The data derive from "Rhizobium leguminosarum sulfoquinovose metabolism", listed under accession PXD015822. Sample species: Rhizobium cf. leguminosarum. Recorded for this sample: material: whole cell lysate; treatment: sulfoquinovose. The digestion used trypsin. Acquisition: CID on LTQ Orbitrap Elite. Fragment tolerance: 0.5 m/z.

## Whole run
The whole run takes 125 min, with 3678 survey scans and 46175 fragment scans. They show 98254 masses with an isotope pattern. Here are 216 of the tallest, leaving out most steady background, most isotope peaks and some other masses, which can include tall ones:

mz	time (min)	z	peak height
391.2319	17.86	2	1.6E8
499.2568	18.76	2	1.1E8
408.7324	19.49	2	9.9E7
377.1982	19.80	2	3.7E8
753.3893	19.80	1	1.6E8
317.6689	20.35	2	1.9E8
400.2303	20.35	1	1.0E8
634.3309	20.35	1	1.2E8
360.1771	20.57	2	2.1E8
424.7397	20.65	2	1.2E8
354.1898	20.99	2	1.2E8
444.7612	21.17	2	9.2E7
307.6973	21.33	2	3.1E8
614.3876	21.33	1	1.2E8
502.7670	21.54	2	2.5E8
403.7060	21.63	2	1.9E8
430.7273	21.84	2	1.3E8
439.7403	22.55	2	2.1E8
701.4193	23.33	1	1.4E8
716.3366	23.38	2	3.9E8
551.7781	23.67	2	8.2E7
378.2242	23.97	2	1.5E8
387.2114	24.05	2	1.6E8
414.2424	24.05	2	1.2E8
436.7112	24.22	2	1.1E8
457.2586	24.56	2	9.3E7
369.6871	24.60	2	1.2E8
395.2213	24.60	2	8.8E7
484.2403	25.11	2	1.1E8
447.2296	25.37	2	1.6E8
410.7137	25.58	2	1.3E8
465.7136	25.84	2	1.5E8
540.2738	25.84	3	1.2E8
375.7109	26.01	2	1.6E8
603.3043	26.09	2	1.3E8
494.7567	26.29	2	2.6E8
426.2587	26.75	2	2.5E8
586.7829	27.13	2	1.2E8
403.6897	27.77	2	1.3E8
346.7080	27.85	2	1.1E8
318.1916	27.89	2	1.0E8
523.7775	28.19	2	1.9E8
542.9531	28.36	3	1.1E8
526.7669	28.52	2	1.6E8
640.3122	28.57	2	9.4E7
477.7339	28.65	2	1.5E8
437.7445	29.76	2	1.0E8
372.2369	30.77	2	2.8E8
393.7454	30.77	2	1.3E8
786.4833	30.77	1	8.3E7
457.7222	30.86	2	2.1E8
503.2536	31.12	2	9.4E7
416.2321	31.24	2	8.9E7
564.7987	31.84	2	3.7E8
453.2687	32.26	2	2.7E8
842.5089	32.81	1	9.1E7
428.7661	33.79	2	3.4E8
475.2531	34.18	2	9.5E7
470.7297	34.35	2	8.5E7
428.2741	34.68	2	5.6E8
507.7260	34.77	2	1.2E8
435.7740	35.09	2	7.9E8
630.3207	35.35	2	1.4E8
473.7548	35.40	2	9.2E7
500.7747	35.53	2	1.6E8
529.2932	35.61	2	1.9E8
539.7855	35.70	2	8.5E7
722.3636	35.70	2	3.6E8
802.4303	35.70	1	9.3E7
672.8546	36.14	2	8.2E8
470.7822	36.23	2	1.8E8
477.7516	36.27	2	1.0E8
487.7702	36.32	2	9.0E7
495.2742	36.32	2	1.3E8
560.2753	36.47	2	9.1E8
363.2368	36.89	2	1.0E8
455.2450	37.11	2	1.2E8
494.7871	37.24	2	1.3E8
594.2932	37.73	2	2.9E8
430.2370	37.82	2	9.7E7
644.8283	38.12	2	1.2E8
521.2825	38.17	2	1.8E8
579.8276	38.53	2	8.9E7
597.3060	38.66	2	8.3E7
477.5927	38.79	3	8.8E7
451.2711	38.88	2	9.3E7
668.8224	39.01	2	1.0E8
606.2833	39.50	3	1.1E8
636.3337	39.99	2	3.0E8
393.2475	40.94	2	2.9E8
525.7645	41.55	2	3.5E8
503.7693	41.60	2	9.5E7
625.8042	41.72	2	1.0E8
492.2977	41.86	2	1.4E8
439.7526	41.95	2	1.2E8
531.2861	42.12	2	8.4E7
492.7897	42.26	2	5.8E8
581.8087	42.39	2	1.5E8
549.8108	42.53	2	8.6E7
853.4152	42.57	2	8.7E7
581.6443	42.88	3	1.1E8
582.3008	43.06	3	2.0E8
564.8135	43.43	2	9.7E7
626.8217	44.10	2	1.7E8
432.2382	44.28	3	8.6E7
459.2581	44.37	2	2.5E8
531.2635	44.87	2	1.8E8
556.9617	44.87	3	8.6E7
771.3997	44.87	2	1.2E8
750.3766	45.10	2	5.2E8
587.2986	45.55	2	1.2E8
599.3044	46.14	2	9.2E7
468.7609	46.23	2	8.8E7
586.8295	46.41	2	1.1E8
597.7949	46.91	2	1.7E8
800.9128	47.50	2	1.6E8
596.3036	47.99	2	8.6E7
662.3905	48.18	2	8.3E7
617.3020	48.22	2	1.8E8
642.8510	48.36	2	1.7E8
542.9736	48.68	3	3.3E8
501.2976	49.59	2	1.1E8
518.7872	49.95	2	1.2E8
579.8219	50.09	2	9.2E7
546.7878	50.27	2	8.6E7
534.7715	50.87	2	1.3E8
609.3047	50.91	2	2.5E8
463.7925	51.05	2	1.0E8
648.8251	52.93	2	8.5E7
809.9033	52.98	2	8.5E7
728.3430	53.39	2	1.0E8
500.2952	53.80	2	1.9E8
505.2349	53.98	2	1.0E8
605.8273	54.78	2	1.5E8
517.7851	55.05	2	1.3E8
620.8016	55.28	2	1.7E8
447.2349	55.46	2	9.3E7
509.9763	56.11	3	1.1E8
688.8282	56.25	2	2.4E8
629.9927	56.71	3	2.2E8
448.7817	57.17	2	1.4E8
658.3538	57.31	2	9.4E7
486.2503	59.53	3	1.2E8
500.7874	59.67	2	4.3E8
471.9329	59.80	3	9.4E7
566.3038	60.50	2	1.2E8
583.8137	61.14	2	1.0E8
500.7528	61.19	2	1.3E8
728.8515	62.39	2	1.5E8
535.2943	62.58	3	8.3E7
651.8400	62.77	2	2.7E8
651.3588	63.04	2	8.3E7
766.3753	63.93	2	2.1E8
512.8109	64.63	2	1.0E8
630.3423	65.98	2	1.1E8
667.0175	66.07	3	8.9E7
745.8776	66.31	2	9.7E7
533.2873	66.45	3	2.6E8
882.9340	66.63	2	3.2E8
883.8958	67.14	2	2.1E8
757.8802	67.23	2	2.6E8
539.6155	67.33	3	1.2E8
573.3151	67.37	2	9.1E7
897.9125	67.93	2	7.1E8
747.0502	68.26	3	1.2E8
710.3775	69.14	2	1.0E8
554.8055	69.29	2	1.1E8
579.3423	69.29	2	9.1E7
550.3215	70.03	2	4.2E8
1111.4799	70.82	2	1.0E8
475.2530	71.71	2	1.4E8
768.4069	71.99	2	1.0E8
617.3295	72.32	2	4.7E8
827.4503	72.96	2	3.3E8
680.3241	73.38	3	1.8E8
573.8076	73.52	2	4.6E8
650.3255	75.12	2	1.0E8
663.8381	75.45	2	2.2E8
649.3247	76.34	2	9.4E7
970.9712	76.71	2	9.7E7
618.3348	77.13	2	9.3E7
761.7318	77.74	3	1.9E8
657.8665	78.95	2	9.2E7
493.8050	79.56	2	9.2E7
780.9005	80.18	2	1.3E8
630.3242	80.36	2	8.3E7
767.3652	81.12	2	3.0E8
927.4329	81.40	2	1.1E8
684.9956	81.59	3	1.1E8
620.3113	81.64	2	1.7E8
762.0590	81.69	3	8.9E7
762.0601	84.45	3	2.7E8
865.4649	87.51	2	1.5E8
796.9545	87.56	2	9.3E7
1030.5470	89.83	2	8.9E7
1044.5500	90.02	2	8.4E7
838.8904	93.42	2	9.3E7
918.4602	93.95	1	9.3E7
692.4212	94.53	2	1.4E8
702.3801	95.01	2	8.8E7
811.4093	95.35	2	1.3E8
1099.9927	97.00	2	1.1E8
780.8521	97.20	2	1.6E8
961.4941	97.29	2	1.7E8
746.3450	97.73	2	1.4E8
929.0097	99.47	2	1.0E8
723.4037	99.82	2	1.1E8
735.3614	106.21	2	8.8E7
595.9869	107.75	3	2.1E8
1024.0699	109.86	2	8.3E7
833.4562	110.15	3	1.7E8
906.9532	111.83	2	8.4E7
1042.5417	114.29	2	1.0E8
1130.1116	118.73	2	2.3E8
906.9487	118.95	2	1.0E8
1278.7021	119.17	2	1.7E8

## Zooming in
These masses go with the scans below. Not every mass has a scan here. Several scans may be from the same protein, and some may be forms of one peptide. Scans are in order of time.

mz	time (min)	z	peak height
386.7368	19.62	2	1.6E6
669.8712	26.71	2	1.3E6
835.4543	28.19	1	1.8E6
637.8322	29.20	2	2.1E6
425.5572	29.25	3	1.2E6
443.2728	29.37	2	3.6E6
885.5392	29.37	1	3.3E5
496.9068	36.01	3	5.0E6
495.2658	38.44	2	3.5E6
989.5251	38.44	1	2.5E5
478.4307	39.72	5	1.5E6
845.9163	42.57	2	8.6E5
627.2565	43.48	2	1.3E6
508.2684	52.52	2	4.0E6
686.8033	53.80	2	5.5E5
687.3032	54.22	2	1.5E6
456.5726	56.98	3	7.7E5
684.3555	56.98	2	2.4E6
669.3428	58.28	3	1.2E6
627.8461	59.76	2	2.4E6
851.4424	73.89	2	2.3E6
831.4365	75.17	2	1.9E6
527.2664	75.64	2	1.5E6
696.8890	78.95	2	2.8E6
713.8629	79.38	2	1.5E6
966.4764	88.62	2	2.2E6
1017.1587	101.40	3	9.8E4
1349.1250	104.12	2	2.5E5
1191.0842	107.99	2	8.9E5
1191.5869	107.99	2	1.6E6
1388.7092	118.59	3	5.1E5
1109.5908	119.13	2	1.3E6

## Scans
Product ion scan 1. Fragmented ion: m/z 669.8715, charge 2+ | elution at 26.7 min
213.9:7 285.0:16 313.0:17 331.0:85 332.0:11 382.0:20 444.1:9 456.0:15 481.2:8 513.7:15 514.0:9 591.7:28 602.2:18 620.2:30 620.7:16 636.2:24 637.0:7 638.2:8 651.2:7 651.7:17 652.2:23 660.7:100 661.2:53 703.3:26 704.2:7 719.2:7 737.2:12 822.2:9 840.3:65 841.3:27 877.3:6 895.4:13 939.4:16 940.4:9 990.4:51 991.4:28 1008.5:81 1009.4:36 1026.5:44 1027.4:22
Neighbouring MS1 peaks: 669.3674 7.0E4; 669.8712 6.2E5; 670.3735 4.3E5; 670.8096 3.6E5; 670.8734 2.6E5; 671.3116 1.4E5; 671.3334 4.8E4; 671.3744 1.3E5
Likeliest peptide: VGGVSVHTGTIPSK
Confidence: almost certain, 99%
Next best: none close
Assigned peaks: b3 at 213.9, a4 at 285.0, b4 at 313.0, y3 at 331.0, b5-H2O at 382.0, y4 at 444.1, b6-H2O at 481.2, y10 2+ at 513.7, y12 2+ at 591.7, y6 at 602.2, y13 2+ at 620.2, b7 at 636.2, b7 isotope at 637.0, p-H2O 2+ at 660.7, y7 at 703.3, y7 isotope at 704.2, b8-H2O at 719.2, b8 at 737.2, y8 at 840.3, y8 isotope at 841.3, b10-H2O at 877.3, b10 at 895.4, y9 at 939.4, y9 isotope at 940.4, b11-H2O at 990.4, b11-H2O isotope at 991.4, b11 at 1008.5, b11 isotope at 1009.4, y10 at 1026.5, y10 isotope at 1027.4

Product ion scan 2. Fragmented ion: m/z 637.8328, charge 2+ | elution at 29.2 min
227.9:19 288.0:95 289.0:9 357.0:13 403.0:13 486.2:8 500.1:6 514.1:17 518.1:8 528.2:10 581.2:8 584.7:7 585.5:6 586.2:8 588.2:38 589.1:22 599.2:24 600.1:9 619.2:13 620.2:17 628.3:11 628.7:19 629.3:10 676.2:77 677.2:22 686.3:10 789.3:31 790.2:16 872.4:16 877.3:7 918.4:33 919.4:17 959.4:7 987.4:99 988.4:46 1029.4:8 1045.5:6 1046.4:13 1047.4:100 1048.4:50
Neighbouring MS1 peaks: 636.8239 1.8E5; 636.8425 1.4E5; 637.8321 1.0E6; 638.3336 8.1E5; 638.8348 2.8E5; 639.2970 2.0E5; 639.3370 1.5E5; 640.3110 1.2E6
Likeliest peptide: VKEEISADDLR
Confidence: almost certain, 99%
Next best: none close
Assigned peaks: b2 at 227.9, y2 at 288.0, b3 at 357.0, y3 at 403.0, b4 at 486.2, y4-H2O at 500.1, y4 at 518.1, b5-H2O at 581.2, y10 2+ at 588.2, y5 at 589.1, b5 at 599.2, b5 isotope at 600.1, p-H2O 2+ at 628.7, y6 at 676.2, y6 isotope at 677.2, b6 at 686.3, y7 at 789.3, y7 isotope at 790.2, b8 at 872.4, y8 at 918.4, y8 isotope at 919.4, a9 at 959.4, b9 at 987.4, b9 isotope at 988.4, y9-H2O at 1029.4, y9 at 1047.4, y9 isotope at 1048.4

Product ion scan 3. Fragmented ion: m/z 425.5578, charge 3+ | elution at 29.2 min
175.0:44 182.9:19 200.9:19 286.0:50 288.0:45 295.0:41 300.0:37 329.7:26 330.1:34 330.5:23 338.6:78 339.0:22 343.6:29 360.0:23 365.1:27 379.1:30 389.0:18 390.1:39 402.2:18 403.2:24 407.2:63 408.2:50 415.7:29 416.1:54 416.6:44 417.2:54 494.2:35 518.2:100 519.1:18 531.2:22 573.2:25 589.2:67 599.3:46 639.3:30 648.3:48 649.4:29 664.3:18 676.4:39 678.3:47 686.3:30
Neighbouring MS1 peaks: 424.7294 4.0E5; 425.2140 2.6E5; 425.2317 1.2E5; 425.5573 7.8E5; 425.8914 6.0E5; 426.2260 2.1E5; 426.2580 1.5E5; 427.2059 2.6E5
Same neutral mass as scan 2, at another charge and at about the same time. The peaks in common include scan 2's b5, b6, y2, y3, y4, y5 and y6.
Likeliest peptide: VKEEISADDLR
Confidence: almost certain, 99%
Next best: none close
Assigned peaks: y1 at 175.0, y2 at 288.0, y5 2+ at 295.0, b5 2+ at 300.0, y6 2+ at 338.6, b6 2+ at 343.6, b7 2+ at 379.1, y3 at 403.2, b9 2+ at 494.2, y4 at 518.2, y4 isotope at 519.1, y5 at 589.2, b5 at 599.3, y6 at 676.4, b6 at 686.3

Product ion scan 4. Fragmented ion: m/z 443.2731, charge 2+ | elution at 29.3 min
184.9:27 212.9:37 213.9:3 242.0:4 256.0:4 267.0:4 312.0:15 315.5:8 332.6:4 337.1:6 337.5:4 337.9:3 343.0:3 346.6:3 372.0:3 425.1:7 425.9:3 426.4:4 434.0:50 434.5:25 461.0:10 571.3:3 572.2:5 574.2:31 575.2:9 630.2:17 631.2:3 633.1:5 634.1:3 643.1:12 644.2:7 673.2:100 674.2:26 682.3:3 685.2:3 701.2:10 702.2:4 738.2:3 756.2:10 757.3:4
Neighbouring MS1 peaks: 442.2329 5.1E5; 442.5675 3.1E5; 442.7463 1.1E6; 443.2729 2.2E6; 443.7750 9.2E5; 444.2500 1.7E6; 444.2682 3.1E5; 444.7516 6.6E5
Likeliest peptide: VLVIEQGK
Confidence: almost certain, 99%
Next best: none close
Assigned peaks: a2 at 184.9, b2 at 212.9, b3 at 312.0, y6 2+ at 337.1, b4 at 425.1, p-H2O 2+ at 434.0, y4 at 461.0, y5 at 574.2, y5 isotope at 575.2, y6 at 673.2, y6 isotope at 674.2, b6 at 682.3

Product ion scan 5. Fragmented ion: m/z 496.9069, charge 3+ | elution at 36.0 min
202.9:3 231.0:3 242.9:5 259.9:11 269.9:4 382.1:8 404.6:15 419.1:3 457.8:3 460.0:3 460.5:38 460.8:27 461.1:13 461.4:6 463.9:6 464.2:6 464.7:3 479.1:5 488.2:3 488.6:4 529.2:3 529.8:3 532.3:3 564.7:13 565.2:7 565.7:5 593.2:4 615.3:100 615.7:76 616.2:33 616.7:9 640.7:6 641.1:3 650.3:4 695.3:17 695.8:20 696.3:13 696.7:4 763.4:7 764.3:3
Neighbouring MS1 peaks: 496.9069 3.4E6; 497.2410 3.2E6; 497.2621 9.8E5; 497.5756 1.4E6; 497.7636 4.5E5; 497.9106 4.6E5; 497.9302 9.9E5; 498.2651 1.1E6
Likeliest peptide: VC(+57.02)TAC(+57.02)EHVIFPR
Confidence: highly likely, 90%
Next best: none close
Assigned peaks: b2 at 259.9, y3 at 419.1, y8 2+ at 529.2, y4 at 532.3, y9 2+ at 564.7, y10 2+ at 615.3, y11 2+ at 695.8

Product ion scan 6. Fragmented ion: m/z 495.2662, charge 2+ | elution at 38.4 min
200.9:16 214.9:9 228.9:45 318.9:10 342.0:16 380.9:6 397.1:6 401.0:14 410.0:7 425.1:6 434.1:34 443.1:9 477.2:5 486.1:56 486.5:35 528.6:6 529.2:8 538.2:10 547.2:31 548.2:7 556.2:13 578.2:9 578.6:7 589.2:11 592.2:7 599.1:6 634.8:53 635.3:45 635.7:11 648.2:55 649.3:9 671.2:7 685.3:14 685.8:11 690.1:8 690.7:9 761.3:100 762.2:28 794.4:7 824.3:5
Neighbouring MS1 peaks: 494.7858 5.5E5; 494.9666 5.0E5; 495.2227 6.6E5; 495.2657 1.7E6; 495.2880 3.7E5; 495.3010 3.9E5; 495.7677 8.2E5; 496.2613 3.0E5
Likeliest peptide: VELTLDSGR
Confidence: almost certain, 99%
Next best: none close
Assigned peaks: a2 at 200.9, y2-NH3 at 214.9, b2 at 228.9, y3 at 318.9, b3 at 342.0, b4-H2O at 425.1, y4 at 434.1, b4 at 443.1, p-H2O 2+ at 486.1, y5-H2O at 529.2, b5-H2O at 538.2, y5 at 547.2, y5 isotope at 548.2, b5 at 556.2, y6 at 648.2, y6 isotope at 649.3, b6 at 671.2, y7 at 761.3, y7 isotope at 762.2

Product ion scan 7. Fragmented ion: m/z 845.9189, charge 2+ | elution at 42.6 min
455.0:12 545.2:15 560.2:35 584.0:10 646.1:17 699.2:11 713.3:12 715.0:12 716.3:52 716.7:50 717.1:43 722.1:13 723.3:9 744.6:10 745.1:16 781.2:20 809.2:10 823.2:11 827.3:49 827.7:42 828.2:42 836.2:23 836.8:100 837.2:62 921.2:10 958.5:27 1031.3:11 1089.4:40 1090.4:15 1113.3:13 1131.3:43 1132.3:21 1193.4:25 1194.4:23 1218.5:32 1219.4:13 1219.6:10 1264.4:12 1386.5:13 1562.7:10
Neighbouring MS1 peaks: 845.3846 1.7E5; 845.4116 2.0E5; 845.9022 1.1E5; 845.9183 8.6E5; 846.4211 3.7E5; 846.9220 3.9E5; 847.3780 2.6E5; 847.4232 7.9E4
Likeliest peptide: EETIEMLERPSATGK
Confidence: almost certain, 99%
Next best: none close
Assigned peaks: b4-H2O at 455.0, y10 2+ at 545.2, y6 at 560.2, b5-H2O at 584.0, y7-NH3 at 699.2, b6-H2O at 715.0, y7 at 716.3, y13 2+ at 716.7, y14 2+ at 781.2, p-H2O 2+ at 836.8, y9 at 958.5, y10 at 1089.4, y10 isotope at 1090.4, b9-H2O at 1113.3, b9 at 1131.3, b9 isotope at 1132.3, y11 at 1218.5, y11 isotope at 1219.4, b12 at 1386.5

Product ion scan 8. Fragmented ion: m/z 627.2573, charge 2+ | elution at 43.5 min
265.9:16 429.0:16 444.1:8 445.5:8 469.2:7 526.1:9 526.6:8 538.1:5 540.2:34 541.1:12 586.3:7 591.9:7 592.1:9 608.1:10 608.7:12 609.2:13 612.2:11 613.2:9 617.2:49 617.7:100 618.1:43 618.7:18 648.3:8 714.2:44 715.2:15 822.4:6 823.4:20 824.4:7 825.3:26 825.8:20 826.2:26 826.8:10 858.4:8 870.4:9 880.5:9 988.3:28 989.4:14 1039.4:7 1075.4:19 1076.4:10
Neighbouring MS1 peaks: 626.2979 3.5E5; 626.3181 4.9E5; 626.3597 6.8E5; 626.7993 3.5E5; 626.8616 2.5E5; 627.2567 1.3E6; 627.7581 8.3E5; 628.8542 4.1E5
Likeliest peptide: SPHFAPGMYSC(+57.02)
Confidence: almost certain, 99%
Next best: none close
Assigned peaks: y2 at 265.9, y3 at 429.0, b4 at 469.2, b10 2+ at 538.1, b5 at 540.2, b5 isotope at 541.1, y5 at 617.2, y6 at 714.2, y6 isotope at 715.2, b8 at 825.3, b9 at 988.3, b9 isotope at 989.4, b10 at 1075.4, b10 isotope at 1076.4

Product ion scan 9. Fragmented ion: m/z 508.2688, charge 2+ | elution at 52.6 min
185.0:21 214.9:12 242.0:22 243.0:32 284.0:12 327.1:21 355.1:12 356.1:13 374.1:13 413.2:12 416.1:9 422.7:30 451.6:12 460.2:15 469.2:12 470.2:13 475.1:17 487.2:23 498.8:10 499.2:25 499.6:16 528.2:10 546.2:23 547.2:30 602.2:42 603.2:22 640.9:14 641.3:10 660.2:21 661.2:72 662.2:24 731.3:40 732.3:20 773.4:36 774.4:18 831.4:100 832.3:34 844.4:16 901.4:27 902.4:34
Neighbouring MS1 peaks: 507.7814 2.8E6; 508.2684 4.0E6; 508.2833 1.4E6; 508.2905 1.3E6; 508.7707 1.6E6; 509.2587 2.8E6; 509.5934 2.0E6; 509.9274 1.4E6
Likeliest peptide: IAGLDAWNR
Confidence: almost certain, 99%
Next best: none close
Assigned peaks: b2 at 185.0, b3 at 242.0, a4 at 327.1, b4 at 355.1, y7 2+ at 416.1, y8 2+ at 451.6, b5 at 470.2, y3 at 475.1, p-H2O 2+ at 499.2, y4-H2O at 528.2, y4 at 546.2, y5 at 661.2, y5 isotope at 662.2, y6 at 774.4, y7 at 831.4, y7 isotope at 832.3, y8 at 902.4

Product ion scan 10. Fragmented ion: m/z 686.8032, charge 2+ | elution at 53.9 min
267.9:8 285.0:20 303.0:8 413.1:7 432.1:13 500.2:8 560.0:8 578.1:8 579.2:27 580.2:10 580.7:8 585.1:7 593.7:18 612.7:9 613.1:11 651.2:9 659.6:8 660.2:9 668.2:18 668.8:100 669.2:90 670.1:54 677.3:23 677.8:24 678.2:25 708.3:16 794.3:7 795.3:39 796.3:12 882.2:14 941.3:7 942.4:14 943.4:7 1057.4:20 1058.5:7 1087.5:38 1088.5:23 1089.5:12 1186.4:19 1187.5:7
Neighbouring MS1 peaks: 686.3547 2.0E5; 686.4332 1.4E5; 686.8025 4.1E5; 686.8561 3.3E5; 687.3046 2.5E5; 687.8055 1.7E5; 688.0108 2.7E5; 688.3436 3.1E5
Likeliest peptide: SVEDFSEFEQR
Confidence: almost certain, 99%
Next best: none close
Assigned peaks: y2 at 303.0, b4-H2O at 413.1, y3 at 432.1, b5-H2O at 560.0, b5 at 578.1, y4 at 579.2, y4 isotope at 580.2, y9 2+ at 593.7, p-H2O 2+ at 677.8, y5 at 708.3, b7 at 794.3, y6 at 795.3, y6 isotope at 796.3, b8 at 941.3, y7 at 942.4, y7 isotope at 943.4, y8 at 1057.4, y8 isotope at 1058.5, y9 at 1186.4, y9 isotope at 1187.5

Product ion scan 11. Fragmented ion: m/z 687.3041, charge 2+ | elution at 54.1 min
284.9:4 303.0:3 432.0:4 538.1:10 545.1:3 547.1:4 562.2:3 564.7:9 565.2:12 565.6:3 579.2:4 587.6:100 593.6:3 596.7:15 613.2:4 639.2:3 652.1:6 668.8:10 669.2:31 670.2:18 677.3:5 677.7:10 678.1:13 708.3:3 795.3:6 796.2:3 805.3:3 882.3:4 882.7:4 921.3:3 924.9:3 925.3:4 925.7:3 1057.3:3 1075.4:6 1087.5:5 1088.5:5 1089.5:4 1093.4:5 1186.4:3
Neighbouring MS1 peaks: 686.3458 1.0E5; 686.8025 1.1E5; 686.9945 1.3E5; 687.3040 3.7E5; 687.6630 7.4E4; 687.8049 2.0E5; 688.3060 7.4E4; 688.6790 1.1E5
Likeliest peptide: SVEDFSEFEQR as its M+1 isotope
Confidence: highly likely, 90%
Next best: none close
Assigned peaks: y2 at 303.0, y3 at 432.0, y4 at 579.2, p-H2O 2+ at 678.1, y5 at 708.3, y6 at 795.3, y6 isotope at 796.2, y9 at 1186.4

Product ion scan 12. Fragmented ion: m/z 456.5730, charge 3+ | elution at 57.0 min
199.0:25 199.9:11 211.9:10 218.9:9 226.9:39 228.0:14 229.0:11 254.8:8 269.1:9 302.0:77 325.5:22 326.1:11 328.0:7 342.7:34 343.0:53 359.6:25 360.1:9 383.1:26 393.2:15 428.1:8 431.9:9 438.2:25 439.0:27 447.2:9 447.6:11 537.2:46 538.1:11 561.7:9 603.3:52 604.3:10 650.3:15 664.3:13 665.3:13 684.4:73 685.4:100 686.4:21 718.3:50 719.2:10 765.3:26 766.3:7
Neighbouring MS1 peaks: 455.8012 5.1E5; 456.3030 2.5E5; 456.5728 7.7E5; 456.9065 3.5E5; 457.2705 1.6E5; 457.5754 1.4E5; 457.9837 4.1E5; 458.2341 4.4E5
Likeliest peptide: HDGQVLDPLFAR
Confidence: almost certain, 99%
Next best: none close
Assigned peaks: b5 2+ at 269.1, b6 2+ at 325.5, y6 2+ at 359.6, b7 2+ at 383.1, y3 at 393.2, b8 2+ at 431.9, b4 at 438.2, b5 at 537.2, b5 isotope at 538.1, b10 2+ at 561.7, y5 at 603.3, y5 isotope at 604.3, b6 at 650.3, y6 at 718.3, y6 isotope at 719.2, b7 at 765.3, b7 isotope at 766.3

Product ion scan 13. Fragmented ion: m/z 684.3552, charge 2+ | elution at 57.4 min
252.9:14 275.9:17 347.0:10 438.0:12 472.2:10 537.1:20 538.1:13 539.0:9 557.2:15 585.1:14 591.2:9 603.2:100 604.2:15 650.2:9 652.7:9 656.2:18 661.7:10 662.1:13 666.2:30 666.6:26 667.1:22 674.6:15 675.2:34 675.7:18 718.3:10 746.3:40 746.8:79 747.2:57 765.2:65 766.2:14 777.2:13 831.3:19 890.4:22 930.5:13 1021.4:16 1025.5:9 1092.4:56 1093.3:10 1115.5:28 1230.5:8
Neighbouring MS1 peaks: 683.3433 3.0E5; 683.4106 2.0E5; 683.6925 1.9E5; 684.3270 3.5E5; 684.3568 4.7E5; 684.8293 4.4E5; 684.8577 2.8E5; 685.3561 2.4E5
The same neutral mass as scan 12, at another charge and at about the same time. Shared peaks include that scan's b4, b5, b6, b7, y5 and y6.
Likeliest peptide: HDGQVLDPLFAR
Confidence: almost certain, 99%
Next best: none close
Assigned peaks: b2 at 252.9, b4 at 438.0, b5 at 537.1, y5 at 603.2, y5 isotope at 604.2, b6 at 650.2, p-H2O 2+ at 675.2, y6 at 718.3, b7-H2O at 747.2, b7 at 765.2, b7 isotope at 766.2, y7 at 831.3, y8 at 930.5, y10 at 1115.5, y11 at 1230.5

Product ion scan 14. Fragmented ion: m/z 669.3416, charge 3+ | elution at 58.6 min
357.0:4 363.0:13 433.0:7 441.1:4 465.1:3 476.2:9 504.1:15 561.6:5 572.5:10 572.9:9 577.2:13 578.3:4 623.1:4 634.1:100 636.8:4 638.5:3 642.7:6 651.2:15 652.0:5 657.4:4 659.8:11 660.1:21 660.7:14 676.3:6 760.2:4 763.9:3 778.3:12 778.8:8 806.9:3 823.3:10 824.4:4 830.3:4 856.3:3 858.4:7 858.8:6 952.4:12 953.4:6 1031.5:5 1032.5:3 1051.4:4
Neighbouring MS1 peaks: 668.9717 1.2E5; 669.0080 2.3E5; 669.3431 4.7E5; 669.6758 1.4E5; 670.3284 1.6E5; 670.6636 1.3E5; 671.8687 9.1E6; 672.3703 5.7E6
Likeliest peptide: not identified

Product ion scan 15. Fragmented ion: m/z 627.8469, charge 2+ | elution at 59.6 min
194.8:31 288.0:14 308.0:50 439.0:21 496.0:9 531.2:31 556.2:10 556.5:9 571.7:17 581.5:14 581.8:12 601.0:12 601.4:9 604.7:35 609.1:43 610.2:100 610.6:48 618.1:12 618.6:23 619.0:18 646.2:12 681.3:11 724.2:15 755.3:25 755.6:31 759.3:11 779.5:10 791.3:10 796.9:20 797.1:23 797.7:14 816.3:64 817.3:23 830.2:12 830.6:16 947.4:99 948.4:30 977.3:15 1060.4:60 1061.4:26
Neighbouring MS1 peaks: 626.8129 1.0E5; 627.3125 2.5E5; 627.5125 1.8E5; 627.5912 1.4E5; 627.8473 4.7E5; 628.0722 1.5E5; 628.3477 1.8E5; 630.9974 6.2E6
Likeliest peptide: GHIMGLDTGLLK
Confidence: almost certain, 99%
Next best: none close
Assigned peaks: b2 at 194.8, b3 at 308.0, b4 at 439.0, b5 at 496.0, y5 at 531.2, b6 at 609.1, p-H2O 2+ at 618.6, y6 at 646.2, b7 at 724.2, y7 at 759.3, y8 at 816.3, y8 isotope at 817.3, y9 at 947.4, y9 isotope at 948.4, b10-H2O at 977.3, y10 at 1060.4, y10 isotope at 1061.4

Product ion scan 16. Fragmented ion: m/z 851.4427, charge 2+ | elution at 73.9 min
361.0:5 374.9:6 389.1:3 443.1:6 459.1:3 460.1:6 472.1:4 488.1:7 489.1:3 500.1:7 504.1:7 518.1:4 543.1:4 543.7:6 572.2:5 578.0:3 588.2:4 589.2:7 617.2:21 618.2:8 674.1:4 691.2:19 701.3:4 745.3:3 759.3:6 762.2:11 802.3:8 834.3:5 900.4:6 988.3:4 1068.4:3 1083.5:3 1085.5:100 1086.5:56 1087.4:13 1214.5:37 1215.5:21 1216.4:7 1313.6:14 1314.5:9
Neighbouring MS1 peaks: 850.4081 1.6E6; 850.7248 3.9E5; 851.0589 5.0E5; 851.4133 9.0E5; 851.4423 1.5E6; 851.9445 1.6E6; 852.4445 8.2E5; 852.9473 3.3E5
Likeliest peptide: LAGFVEPGETIENAVR
Confidence: almost certain, 99%
Next best: none close
Assigned peaks: b4 at 389.1, y4 at 459.1, a5 at 460.1, b5 at 488.1, b5 isotope at 489.1, y10 2+ at 543.1, y5 at 588.2, a6 at 589.2, b6 at 617.2, b6 isotope at 618.2, y6 at 701.3, y14 2+ at 759.3, y7 at 802.3, b9 at 900.4, y9 at 988.3, y10-NH3 at 1068.4, y10 at 1085.5, y10 isotope at 1086.5, y11 at 1214.5, y11 isotope at 1215.5, y12 at 1313.6, y12 isotope at 1314.5

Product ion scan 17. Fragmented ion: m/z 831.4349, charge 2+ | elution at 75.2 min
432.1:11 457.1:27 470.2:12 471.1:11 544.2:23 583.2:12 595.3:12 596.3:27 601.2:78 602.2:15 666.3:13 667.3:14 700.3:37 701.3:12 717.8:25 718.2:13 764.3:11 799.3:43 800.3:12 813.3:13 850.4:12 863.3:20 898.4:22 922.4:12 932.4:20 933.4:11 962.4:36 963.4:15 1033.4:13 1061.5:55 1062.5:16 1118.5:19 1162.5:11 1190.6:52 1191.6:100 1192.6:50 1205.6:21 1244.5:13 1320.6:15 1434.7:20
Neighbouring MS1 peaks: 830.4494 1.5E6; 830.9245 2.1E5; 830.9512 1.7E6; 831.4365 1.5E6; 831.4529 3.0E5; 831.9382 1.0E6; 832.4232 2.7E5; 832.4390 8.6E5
Likeliest peptide: MLQYDLVVVGSGPAGR
Confidence: highly likely, 90%
Next best: none close
Assigned peaks: y5 at 457.1, y6 at 544.2, y7-H2O at 583.2, y7 at 601.2, y7 isotope at 602.2, y8 at 700.3, y8 isotope at 701.3, b6 at 764.3, y9 at 799.3, y9 isotope at 800.3, b7 at 863.3, y10 at 898.4, b8 at 962.4, b8 isotope at 963.4, a9 at 1033.4, b9 at 1061.5, b9 isotope at 1062.5, b10 at 1118.5, b11 at 1205.6, b12-H2O at 1244.5

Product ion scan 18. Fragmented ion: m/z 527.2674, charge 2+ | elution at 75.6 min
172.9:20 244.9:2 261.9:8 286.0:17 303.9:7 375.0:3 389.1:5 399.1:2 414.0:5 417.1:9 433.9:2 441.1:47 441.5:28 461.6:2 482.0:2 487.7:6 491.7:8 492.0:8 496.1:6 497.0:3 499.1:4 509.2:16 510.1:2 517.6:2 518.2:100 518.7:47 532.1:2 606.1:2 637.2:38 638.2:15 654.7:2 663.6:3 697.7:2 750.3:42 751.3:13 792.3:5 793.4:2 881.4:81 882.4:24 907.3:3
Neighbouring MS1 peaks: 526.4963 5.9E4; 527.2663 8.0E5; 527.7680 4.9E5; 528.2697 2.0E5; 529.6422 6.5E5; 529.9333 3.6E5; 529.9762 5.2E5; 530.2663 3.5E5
Likeliest peptide: ATMLDFIDK
Confidence: almost certain, 99%
Next best: none close
Assigned peaks: b2 at 172.9, y2-NH3 at 244.9, y2 at 261.9, b3-H2O at 286.0, b3 at 303.9, y3 at 375.0, a4 at 389.1, b4-H2O at 399.1, b4 at 417.1, y7 2+ at 441.1, y8 2+ at 492.0, p-H2O 2+ at 518.2, b5 at 532.1, y5 at 637.2, y5 isotope at 638.2, y6 at 750.3, y6 isotope at 751.3, b7 at 792.3, b7 isotope at 793.4, y7 at 881.4, y7 isotope at 882.4, b8 at 907.3

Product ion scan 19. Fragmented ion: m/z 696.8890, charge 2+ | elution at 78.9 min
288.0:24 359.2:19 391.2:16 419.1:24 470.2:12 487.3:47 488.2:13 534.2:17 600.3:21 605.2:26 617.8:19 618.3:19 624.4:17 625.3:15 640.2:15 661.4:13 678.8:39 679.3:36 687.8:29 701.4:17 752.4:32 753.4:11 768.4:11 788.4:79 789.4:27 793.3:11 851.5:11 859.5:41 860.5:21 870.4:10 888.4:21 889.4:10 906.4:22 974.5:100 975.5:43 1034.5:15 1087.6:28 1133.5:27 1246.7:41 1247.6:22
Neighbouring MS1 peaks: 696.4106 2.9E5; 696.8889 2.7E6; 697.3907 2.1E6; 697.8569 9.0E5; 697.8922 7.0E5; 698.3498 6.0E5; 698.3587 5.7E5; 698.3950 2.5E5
Likeliest peptide: ASFIDASTLQVIK
Confidence: almost certain, 99%
Next best: none close
Assigned peaks: y3 at 359.2, a4 at 391.2, b4 at 419.1, y4-NH3 at 470.2, y4 at 487.3, y4 isotope at 488.2, b5 at 534.2, y5 at 600.3, b6 at 605.2, y11 2+ at 617.8, y12 2+ at 661.4, p-H2O 2+ at 687.8, y6 at 701.4, y7 at 788.4, y7 isotope at 789.4, b8 at 793.3, y8 at 859.5, y8 isotope at 860.5, b9-H2O at 888.4, b9-H2O isotope at 889.4, b9 at 906.4, y9 at 974.5, y9 isotope at 975.5, b10 at 1034.5, y10 at 1087.6, b11 at 1133.5, b12 at 1246.7, b12 isotope at 1247.6

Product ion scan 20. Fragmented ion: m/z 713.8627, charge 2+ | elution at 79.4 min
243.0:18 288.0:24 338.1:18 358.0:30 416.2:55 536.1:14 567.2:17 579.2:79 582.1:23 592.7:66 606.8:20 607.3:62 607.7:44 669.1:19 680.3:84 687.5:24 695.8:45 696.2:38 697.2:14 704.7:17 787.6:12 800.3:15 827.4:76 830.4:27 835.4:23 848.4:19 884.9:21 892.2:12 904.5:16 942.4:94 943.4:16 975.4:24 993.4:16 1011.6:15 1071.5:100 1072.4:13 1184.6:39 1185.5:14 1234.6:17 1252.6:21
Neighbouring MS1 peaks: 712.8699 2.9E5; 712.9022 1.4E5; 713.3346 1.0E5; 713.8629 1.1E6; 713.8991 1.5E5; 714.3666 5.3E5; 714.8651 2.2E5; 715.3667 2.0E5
Likeliest peptide: EIIEDFTYQLR
Confidence: almost certain, 99%
Next best: none close
Assigned peaks: b2 at 243.0, b3-H2O at 338.1, y3 at 416.2, y4 at 579.2, y9 2+ at 592.7, y5 at 680.3, p-H2O 2+ at 704.7, y6 at 827.4, b7-H2O at 830.4, b7 at 848.4, y7 at 942.4, y7 isotope at 943.4, b8-H2O at 993.4, b8 at 1011.6, y8 at 1071.5, y8 isotope at 1072.4, y9 at 1184.6, y9 isotope at 1185.5, b10-H2O at 1234.6, b10 at 1252.6

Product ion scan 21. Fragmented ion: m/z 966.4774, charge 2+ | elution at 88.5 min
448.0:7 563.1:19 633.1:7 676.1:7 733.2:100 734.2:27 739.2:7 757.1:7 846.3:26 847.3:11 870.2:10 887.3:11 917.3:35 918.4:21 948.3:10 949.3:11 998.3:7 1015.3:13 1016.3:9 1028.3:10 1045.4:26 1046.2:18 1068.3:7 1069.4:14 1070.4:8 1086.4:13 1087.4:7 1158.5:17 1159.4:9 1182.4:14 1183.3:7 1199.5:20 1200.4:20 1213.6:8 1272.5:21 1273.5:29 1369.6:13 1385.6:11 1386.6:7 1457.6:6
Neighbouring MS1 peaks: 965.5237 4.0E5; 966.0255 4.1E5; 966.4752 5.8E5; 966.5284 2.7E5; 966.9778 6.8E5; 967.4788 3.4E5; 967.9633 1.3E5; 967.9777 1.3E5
Likeliest peptide: MGATDALNLQAIGLDADSR
Confidence: almost certain, 99%
Next best: none close
Assigned peaks: y5 at 563.1, y6 at 676.1, y7 at 733.2, y7 isotope at 734.2, b8-NH3 at 757.1, y8 at 846.3, y8 isotope at 847.3, b9-NH3 at 870.2, b9 at 887.3, y9 at 917.3, y9 isotope at 918.4, b10-NH3 at 998.3, b10 at 1015.3, b10 isotope at 1016.3, y10-NH3 at 1028.3, y10 at 1045.4, y10 isotope at 1046.2, b11-H2O at 1068.3, b11-NH3 at 1069.4, b11-NH3 isotope at 1070.4, b11 at 1086.4, b11 isotope at 1087.4, y11 at 1158.5, y11 isotope at 1159.4, b12-NH3 at 1182.4, b12-NH3 isotope at 1183.3, b12 at 1199.5, y12 at 1272.5, b14 at 1369.6, y13 at 1385.6, y13 isotope at 1386.6

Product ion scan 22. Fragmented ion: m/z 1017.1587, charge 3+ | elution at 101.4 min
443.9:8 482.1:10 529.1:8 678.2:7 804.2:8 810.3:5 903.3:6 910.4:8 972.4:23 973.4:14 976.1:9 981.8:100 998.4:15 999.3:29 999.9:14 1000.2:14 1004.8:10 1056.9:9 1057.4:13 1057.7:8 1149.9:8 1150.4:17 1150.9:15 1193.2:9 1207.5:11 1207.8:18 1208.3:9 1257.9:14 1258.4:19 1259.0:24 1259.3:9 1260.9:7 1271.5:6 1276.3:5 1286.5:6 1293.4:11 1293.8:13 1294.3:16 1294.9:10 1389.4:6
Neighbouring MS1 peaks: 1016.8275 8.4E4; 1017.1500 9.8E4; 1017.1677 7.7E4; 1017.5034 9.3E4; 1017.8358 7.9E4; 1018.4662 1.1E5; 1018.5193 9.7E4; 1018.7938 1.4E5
Likeliest peptide: C(+57.02)GSAMEIHIGGYKRVC(+57.02)TAC(+57.02)EHVIFPR as its M+1 isotope
Confidence: more likely than not, 80%
Next best: none close
Assigned peaks: b8 2+ at 443.9, y8 2+ or b10 2+ at 529.1, b16 2+ at 910.4, b9 at 999.3, y8 at 1057.4, y19 2+ at 1150.4, y20 2+ at 1207.5, b12-H2O at 1258.4, b22 2+ at 1259.0, y21 2+ at 1271.5, b12 at 1276.3

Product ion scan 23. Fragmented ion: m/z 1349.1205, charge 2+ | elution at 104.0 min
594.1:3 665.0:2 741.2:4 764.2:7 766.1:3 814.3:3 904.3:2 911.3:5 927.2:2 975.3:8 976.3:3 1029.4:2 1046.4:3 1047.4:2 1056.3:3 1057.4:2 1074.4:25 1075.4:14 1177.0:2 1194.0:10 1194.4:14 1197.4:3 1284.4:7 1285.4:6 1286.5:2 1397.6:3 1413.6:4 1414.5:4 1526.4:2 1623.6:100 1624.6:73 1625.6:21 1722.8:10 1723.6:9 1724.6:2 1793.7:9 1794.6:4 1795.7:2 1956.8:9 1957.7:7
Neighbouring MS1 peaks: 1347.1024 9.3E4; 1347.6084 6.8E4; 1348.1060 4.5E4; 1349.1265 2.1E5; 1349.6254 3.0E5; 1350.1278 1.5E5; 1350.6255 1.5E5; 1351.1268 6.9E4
Likeliest peptide: YFPYGIYAVPEISTC(+57.02)GLTEEEMK
Confidence: almost certain, 99%
Next best: none close
Assigned peaks: y5 at 665.0, b6 at 741.2, y13 2+ at 764.2, y6 at 766.1, b7 at 904.3, b8 at 975.3, b8 isotope at 976.3, a9 at 1046.4, b9-H2O at 1056.3, b9 at 1074.4, b9 isotope at 1075.4, y21 2+ at 1194.4, y10 at 1197.4, y11 at 1284.4, y11 isotope at 1285.4, y12 at 1397.6, b12 at 1413.6, b12 isotope at 1414.5, y14 at 1623.6, y14 isotope at 1624.6, y15 at 1722.8, y15 isotope at 1723.6, y16 at 1793.7, y16 isotope at 1794.6, y17 at 1956.8, y17 isotope at 1957.7

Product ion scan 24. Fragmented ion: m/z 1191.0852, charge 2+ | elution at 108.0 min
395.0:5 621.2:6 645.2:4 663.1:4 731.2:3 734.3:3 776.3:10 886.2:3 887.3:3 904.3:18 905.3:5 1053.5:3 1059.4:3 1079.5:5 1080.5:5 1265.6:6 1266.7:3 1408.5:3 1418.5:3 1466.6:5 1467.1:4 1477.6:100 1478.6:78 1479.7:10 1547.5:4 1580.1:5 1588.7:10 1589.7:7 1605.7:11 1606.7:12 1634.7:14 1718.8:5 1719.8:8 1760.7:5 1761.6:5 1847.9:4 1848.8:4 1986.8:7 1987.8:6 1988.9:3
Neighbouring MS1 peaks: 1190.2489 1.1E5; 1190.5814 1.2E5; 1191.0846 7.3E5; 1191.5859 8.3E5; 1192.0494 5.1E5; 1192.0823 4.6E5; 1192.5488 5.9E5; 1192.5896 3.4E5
Likeliest peptide: YELQELQPDWDETILLGYR
Confidence: almost certain, 99%
Next best: none close
Assigned peaks: y3 at 395.0, y5 at 621.2, b5-H2O at 645.2, b5 at 663.1, y6 at 734.3, b6 at 776.3, b7-H2O at 886.2, b7 at 904.3, b7 isotope at 905.3, y9 at 1079.5, y10 at 1265.6, y10 isotope at 1266.7, y12 at 1477.6, y12 isotope at 1478.6, y13-NH3 at 1588.7, y13-NH3 isotope at 1589.7, y13 at 1605.7, y13 isotope at 1606.7, y14 at 1718.8, b14 at 1760.7, b14 isotope at 1761.6, y15 at 1847.9, y15 isotope at 1848.8, b16 at 1986.8, b16 isotope at 1987.8

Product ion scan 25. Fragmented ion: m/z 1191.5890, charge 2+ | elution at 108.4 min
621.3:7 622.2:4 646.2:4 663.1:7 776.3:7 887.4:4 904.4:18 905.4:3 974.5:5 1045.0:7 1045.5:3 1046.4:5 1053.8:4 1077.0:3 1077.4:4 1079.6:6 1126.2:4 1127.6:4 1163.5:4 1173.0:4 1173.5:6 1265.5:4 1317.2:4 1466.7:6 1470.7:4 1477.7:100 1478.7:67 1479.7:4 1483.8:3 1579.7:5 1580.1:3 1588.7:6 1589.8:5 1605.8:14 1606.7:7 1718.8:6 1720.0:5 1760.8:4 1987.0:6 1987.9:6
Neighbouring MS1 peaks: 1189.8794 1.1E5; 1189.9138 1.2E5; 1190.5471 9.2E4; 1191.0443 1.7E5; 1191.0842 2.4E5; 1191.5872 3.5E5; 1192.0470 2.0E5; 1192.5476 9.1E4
Likeliest peptide: YELQELQPDWDETILLGYR as its M+1 isotope
Confidence: highly likely, 90%
Next best: none close
Assigned peaks: y5 at 621.3, b5-NH3 at 646.2, b5 at 663.1, b6 at 776.3, b7-NH3 at 887.4, b7 at 904.4, b7 isotope at 905.4, y17 2+ at 1045.0, y9 at 1079.6, y10 at 1265.5, y12 at 1477.7, y12 isotope at 1478.7, y13-NH3 at 1588.7, y13-NH3 isotope at 1589.8, y13 at 1605.8, y13 isotope at 1606.7, y14 at 1718.8, y14 isotope at 1720.0, b14 at 1760.8, b16 at 1987.0, b16 isotope at 1987.9

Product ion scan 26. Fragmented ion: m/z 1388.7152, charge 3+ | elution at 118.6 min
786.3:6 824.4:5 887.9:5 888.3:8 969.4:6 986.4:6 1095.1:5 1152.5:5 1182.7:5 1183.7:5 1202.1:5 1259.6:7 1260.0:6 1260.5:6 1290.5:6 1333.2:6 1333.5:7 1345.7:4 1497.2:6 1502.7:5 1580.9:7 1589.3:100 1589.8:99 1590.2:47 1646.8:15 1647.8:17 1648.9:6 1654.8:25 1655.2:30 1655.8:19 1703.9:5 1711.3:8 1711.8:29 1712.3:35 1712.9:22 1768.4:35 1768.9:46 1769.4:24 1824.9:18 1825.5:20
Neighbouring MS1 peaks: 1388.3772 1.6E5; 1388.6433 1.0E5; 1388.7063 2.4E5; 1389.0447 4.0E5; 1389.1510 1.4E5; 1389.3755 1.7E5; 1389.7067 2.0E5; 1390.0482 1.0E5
Likeliest peptide: no peptide assigned

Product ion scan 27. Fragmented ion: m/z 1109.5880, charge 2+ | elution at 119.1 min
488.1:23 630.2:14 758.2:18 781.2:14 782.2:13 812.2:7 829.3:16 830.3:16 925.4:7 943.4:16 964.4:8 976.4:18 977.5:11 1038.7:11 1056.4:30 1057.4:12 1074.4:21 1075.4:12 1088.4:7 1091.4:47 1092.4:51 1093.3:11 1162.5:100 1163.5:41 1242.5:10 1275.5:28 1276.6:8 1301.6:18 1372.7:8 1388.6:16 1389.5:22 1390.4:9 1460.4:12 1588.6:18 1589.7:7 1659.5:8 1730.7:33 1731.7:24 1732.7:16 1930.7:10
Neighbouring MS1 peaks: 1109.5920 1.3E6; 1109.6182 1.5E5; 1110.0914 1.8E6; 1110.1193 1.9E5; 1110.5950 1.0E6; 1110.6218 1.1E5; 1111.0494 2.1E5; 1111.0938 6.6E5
Likeliest peptide: EMLIDEVLLGEFAQAASLIR
Confidence: almost certain, 99%
Next best: none close
Assigned peaks: y4 at 488.1, y6 at 630.2, y7 at 758.2, b7-H2O at 812.2, y8 at 829.3, b7 at 830.3, b8-H2O at 925.4, b8 at 943.4, y9 at 976.4, y9 isotope at 977.5, b9 at 1056.4, b9 isotope at 1057.4, y10-NH3 at 1088.4, y11 at 1162.5, y11 isotope at 1163.5, b11 at 1242.5, y12 at 1275.5, y12 isotope at 1276.6, y13 at 1388.6, b12 at 1389.5, b12 isotope at 1390.4, b13 at 1460.4, b14 at 1588.6, b14 isotope at 1589.7, b15 at 1659.5, b16 at 1730.7, y16 at 1731.7, y16 isotope at 1732.7, b18 at 1930.7

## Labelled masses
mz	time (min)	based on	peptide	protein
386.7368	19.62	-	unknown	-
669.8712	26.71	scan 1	VGGVSVHTGTIPSK	Soluble pyridine nucleotide transhydrogenase (A0A179BAG0)
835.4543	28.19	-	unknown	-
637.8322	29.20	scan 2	VKEEISADDLR	Soluble pyridine nucleotide transhydrogenase (A0A179BAG0)
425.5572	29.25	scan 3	VKEEISADDLR	Soluble pyridine nucleotide transhydrogenase (A0A179BAG0)
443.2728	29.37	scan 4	VLVIEQGK	Soluble pyridine nucleotide transhydrogenase (A0A179BAG0)
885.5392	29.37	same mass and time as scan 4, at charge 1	VLVIEQGK	Soluble pyridine nucleotide transhydrogenase (A0A179BAG0)
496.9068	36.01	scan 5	VC(+57.02)TAC(+57.02)EHVIFPR	nudC
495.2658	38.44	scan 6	VELTLDSGR	Soluble pyridine nucleotide transhydrogenase (A0A179BAG0)
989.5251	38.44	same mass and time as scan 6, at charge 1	VELTLDSGR	Soluble pyridine nucleotide transhydrogenase (A0A179BAG0)
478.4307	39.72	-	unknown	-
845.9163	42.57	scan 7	EETIEMLERPSATGK	nudC
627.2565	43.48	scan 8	SPHFAPGMYSC(+57.02)	nudC
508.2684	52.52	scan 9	IAGLDAWNR	Soluble pyridine nucleotide transhydrogenase (A0A179BAG0)
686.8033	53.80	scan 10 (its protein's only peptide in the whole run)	SVEDFSEFEQR	Cytochrome B6 (A0A7Y2R7T7) (rests on one peptide)
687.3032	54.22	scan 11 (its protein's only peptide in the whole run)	SVEDFSEFEQR as its M+1 isotope	Cytochrome B6 (A0A7Y2R7T7) (rests on one peptide)
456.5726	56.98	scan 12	HDGQVLDPLFAR	nudC
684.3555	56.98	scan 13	HDGQVLDPLFAR	nudC
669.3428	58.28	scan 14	unknown	-
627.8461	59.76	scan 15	GHIMGLDTGLLK	Soluble pyridine nucleotide transhydrogenase (A0A179BAG0)
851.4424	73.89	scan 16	LAGFVEPGETIENAVR	nudC
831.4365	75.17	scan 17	MLQYDLVVVGSGPAGR	Soluble pyridine nucleotide transhydrogenase (A0A179BAG0)
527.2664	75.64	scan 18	ATMLDFIDK	Soluble pyridine nucleotide transhydrogenase (A0A179BAG0)
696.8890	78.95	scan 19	ASFIDASTLQVIK	Soluble pyridine nucleotide transhydrogenase (A0A179BAG0)
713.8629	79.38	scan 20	EIIEDFTYQLR	Soluble pyridine nucleotide transhydrogenase (A0A179BAG0)
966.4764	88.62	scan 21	MGATDALNLQAIGLDADSR	Soluble pyridine nucleotide transhydrogenase (A0A179BAG0)
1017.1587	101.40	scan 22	C(+57.02)GSAMEIHIGGYKRVC(+57.02)TAC(+57.02)EHVIFPR as its M+1 isotope (uncertain)	nudC, if the peptide is right
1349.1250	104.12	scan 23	YFPYGIYAVPEISTC(+57.02)GLTEEEMK	Soluble pyridine nucleotide transhydrogenase (A0A179BAG0)
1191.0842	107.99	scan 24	YELQELQPDWDETILLGYR	nudC
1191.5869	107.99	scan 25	YELQELQPDWDETILLGYR as its M+1 isotope	nudC
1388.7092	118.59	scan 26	unknown	-
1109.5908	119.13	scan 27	EMLIDEVLLGEFAQAASLIR	nudC

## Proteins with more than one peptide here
- Scans 1, 2, 3, 4, 6, 9, 15, 17, 18, 19, 20, 21 and 23: 12 peptides of Soluble pyridine nucleotide transhydrogenase (A4U53_08965, A0A179BAG0, Rhizobium leguminosarum). These scans cover residues 1-16, 29-36, 38-51, 75-85, 115-127, 207-226, 249-257, 271-289, 344-366, 385-396 and 452-460 of its 468 residues.
- Scans 5, 7, 8, 12, 13, 16, 24, 25 and 27: 7 peptides of NAD(+) diphosphatase (nudC, A0A7Y2R9Y0, Rhizobium laguerreae). These scans cover residues 61-91, 124-143, 168-179, 201-227 and 284-298 of its 319 residues. Scan 22 may belong here too.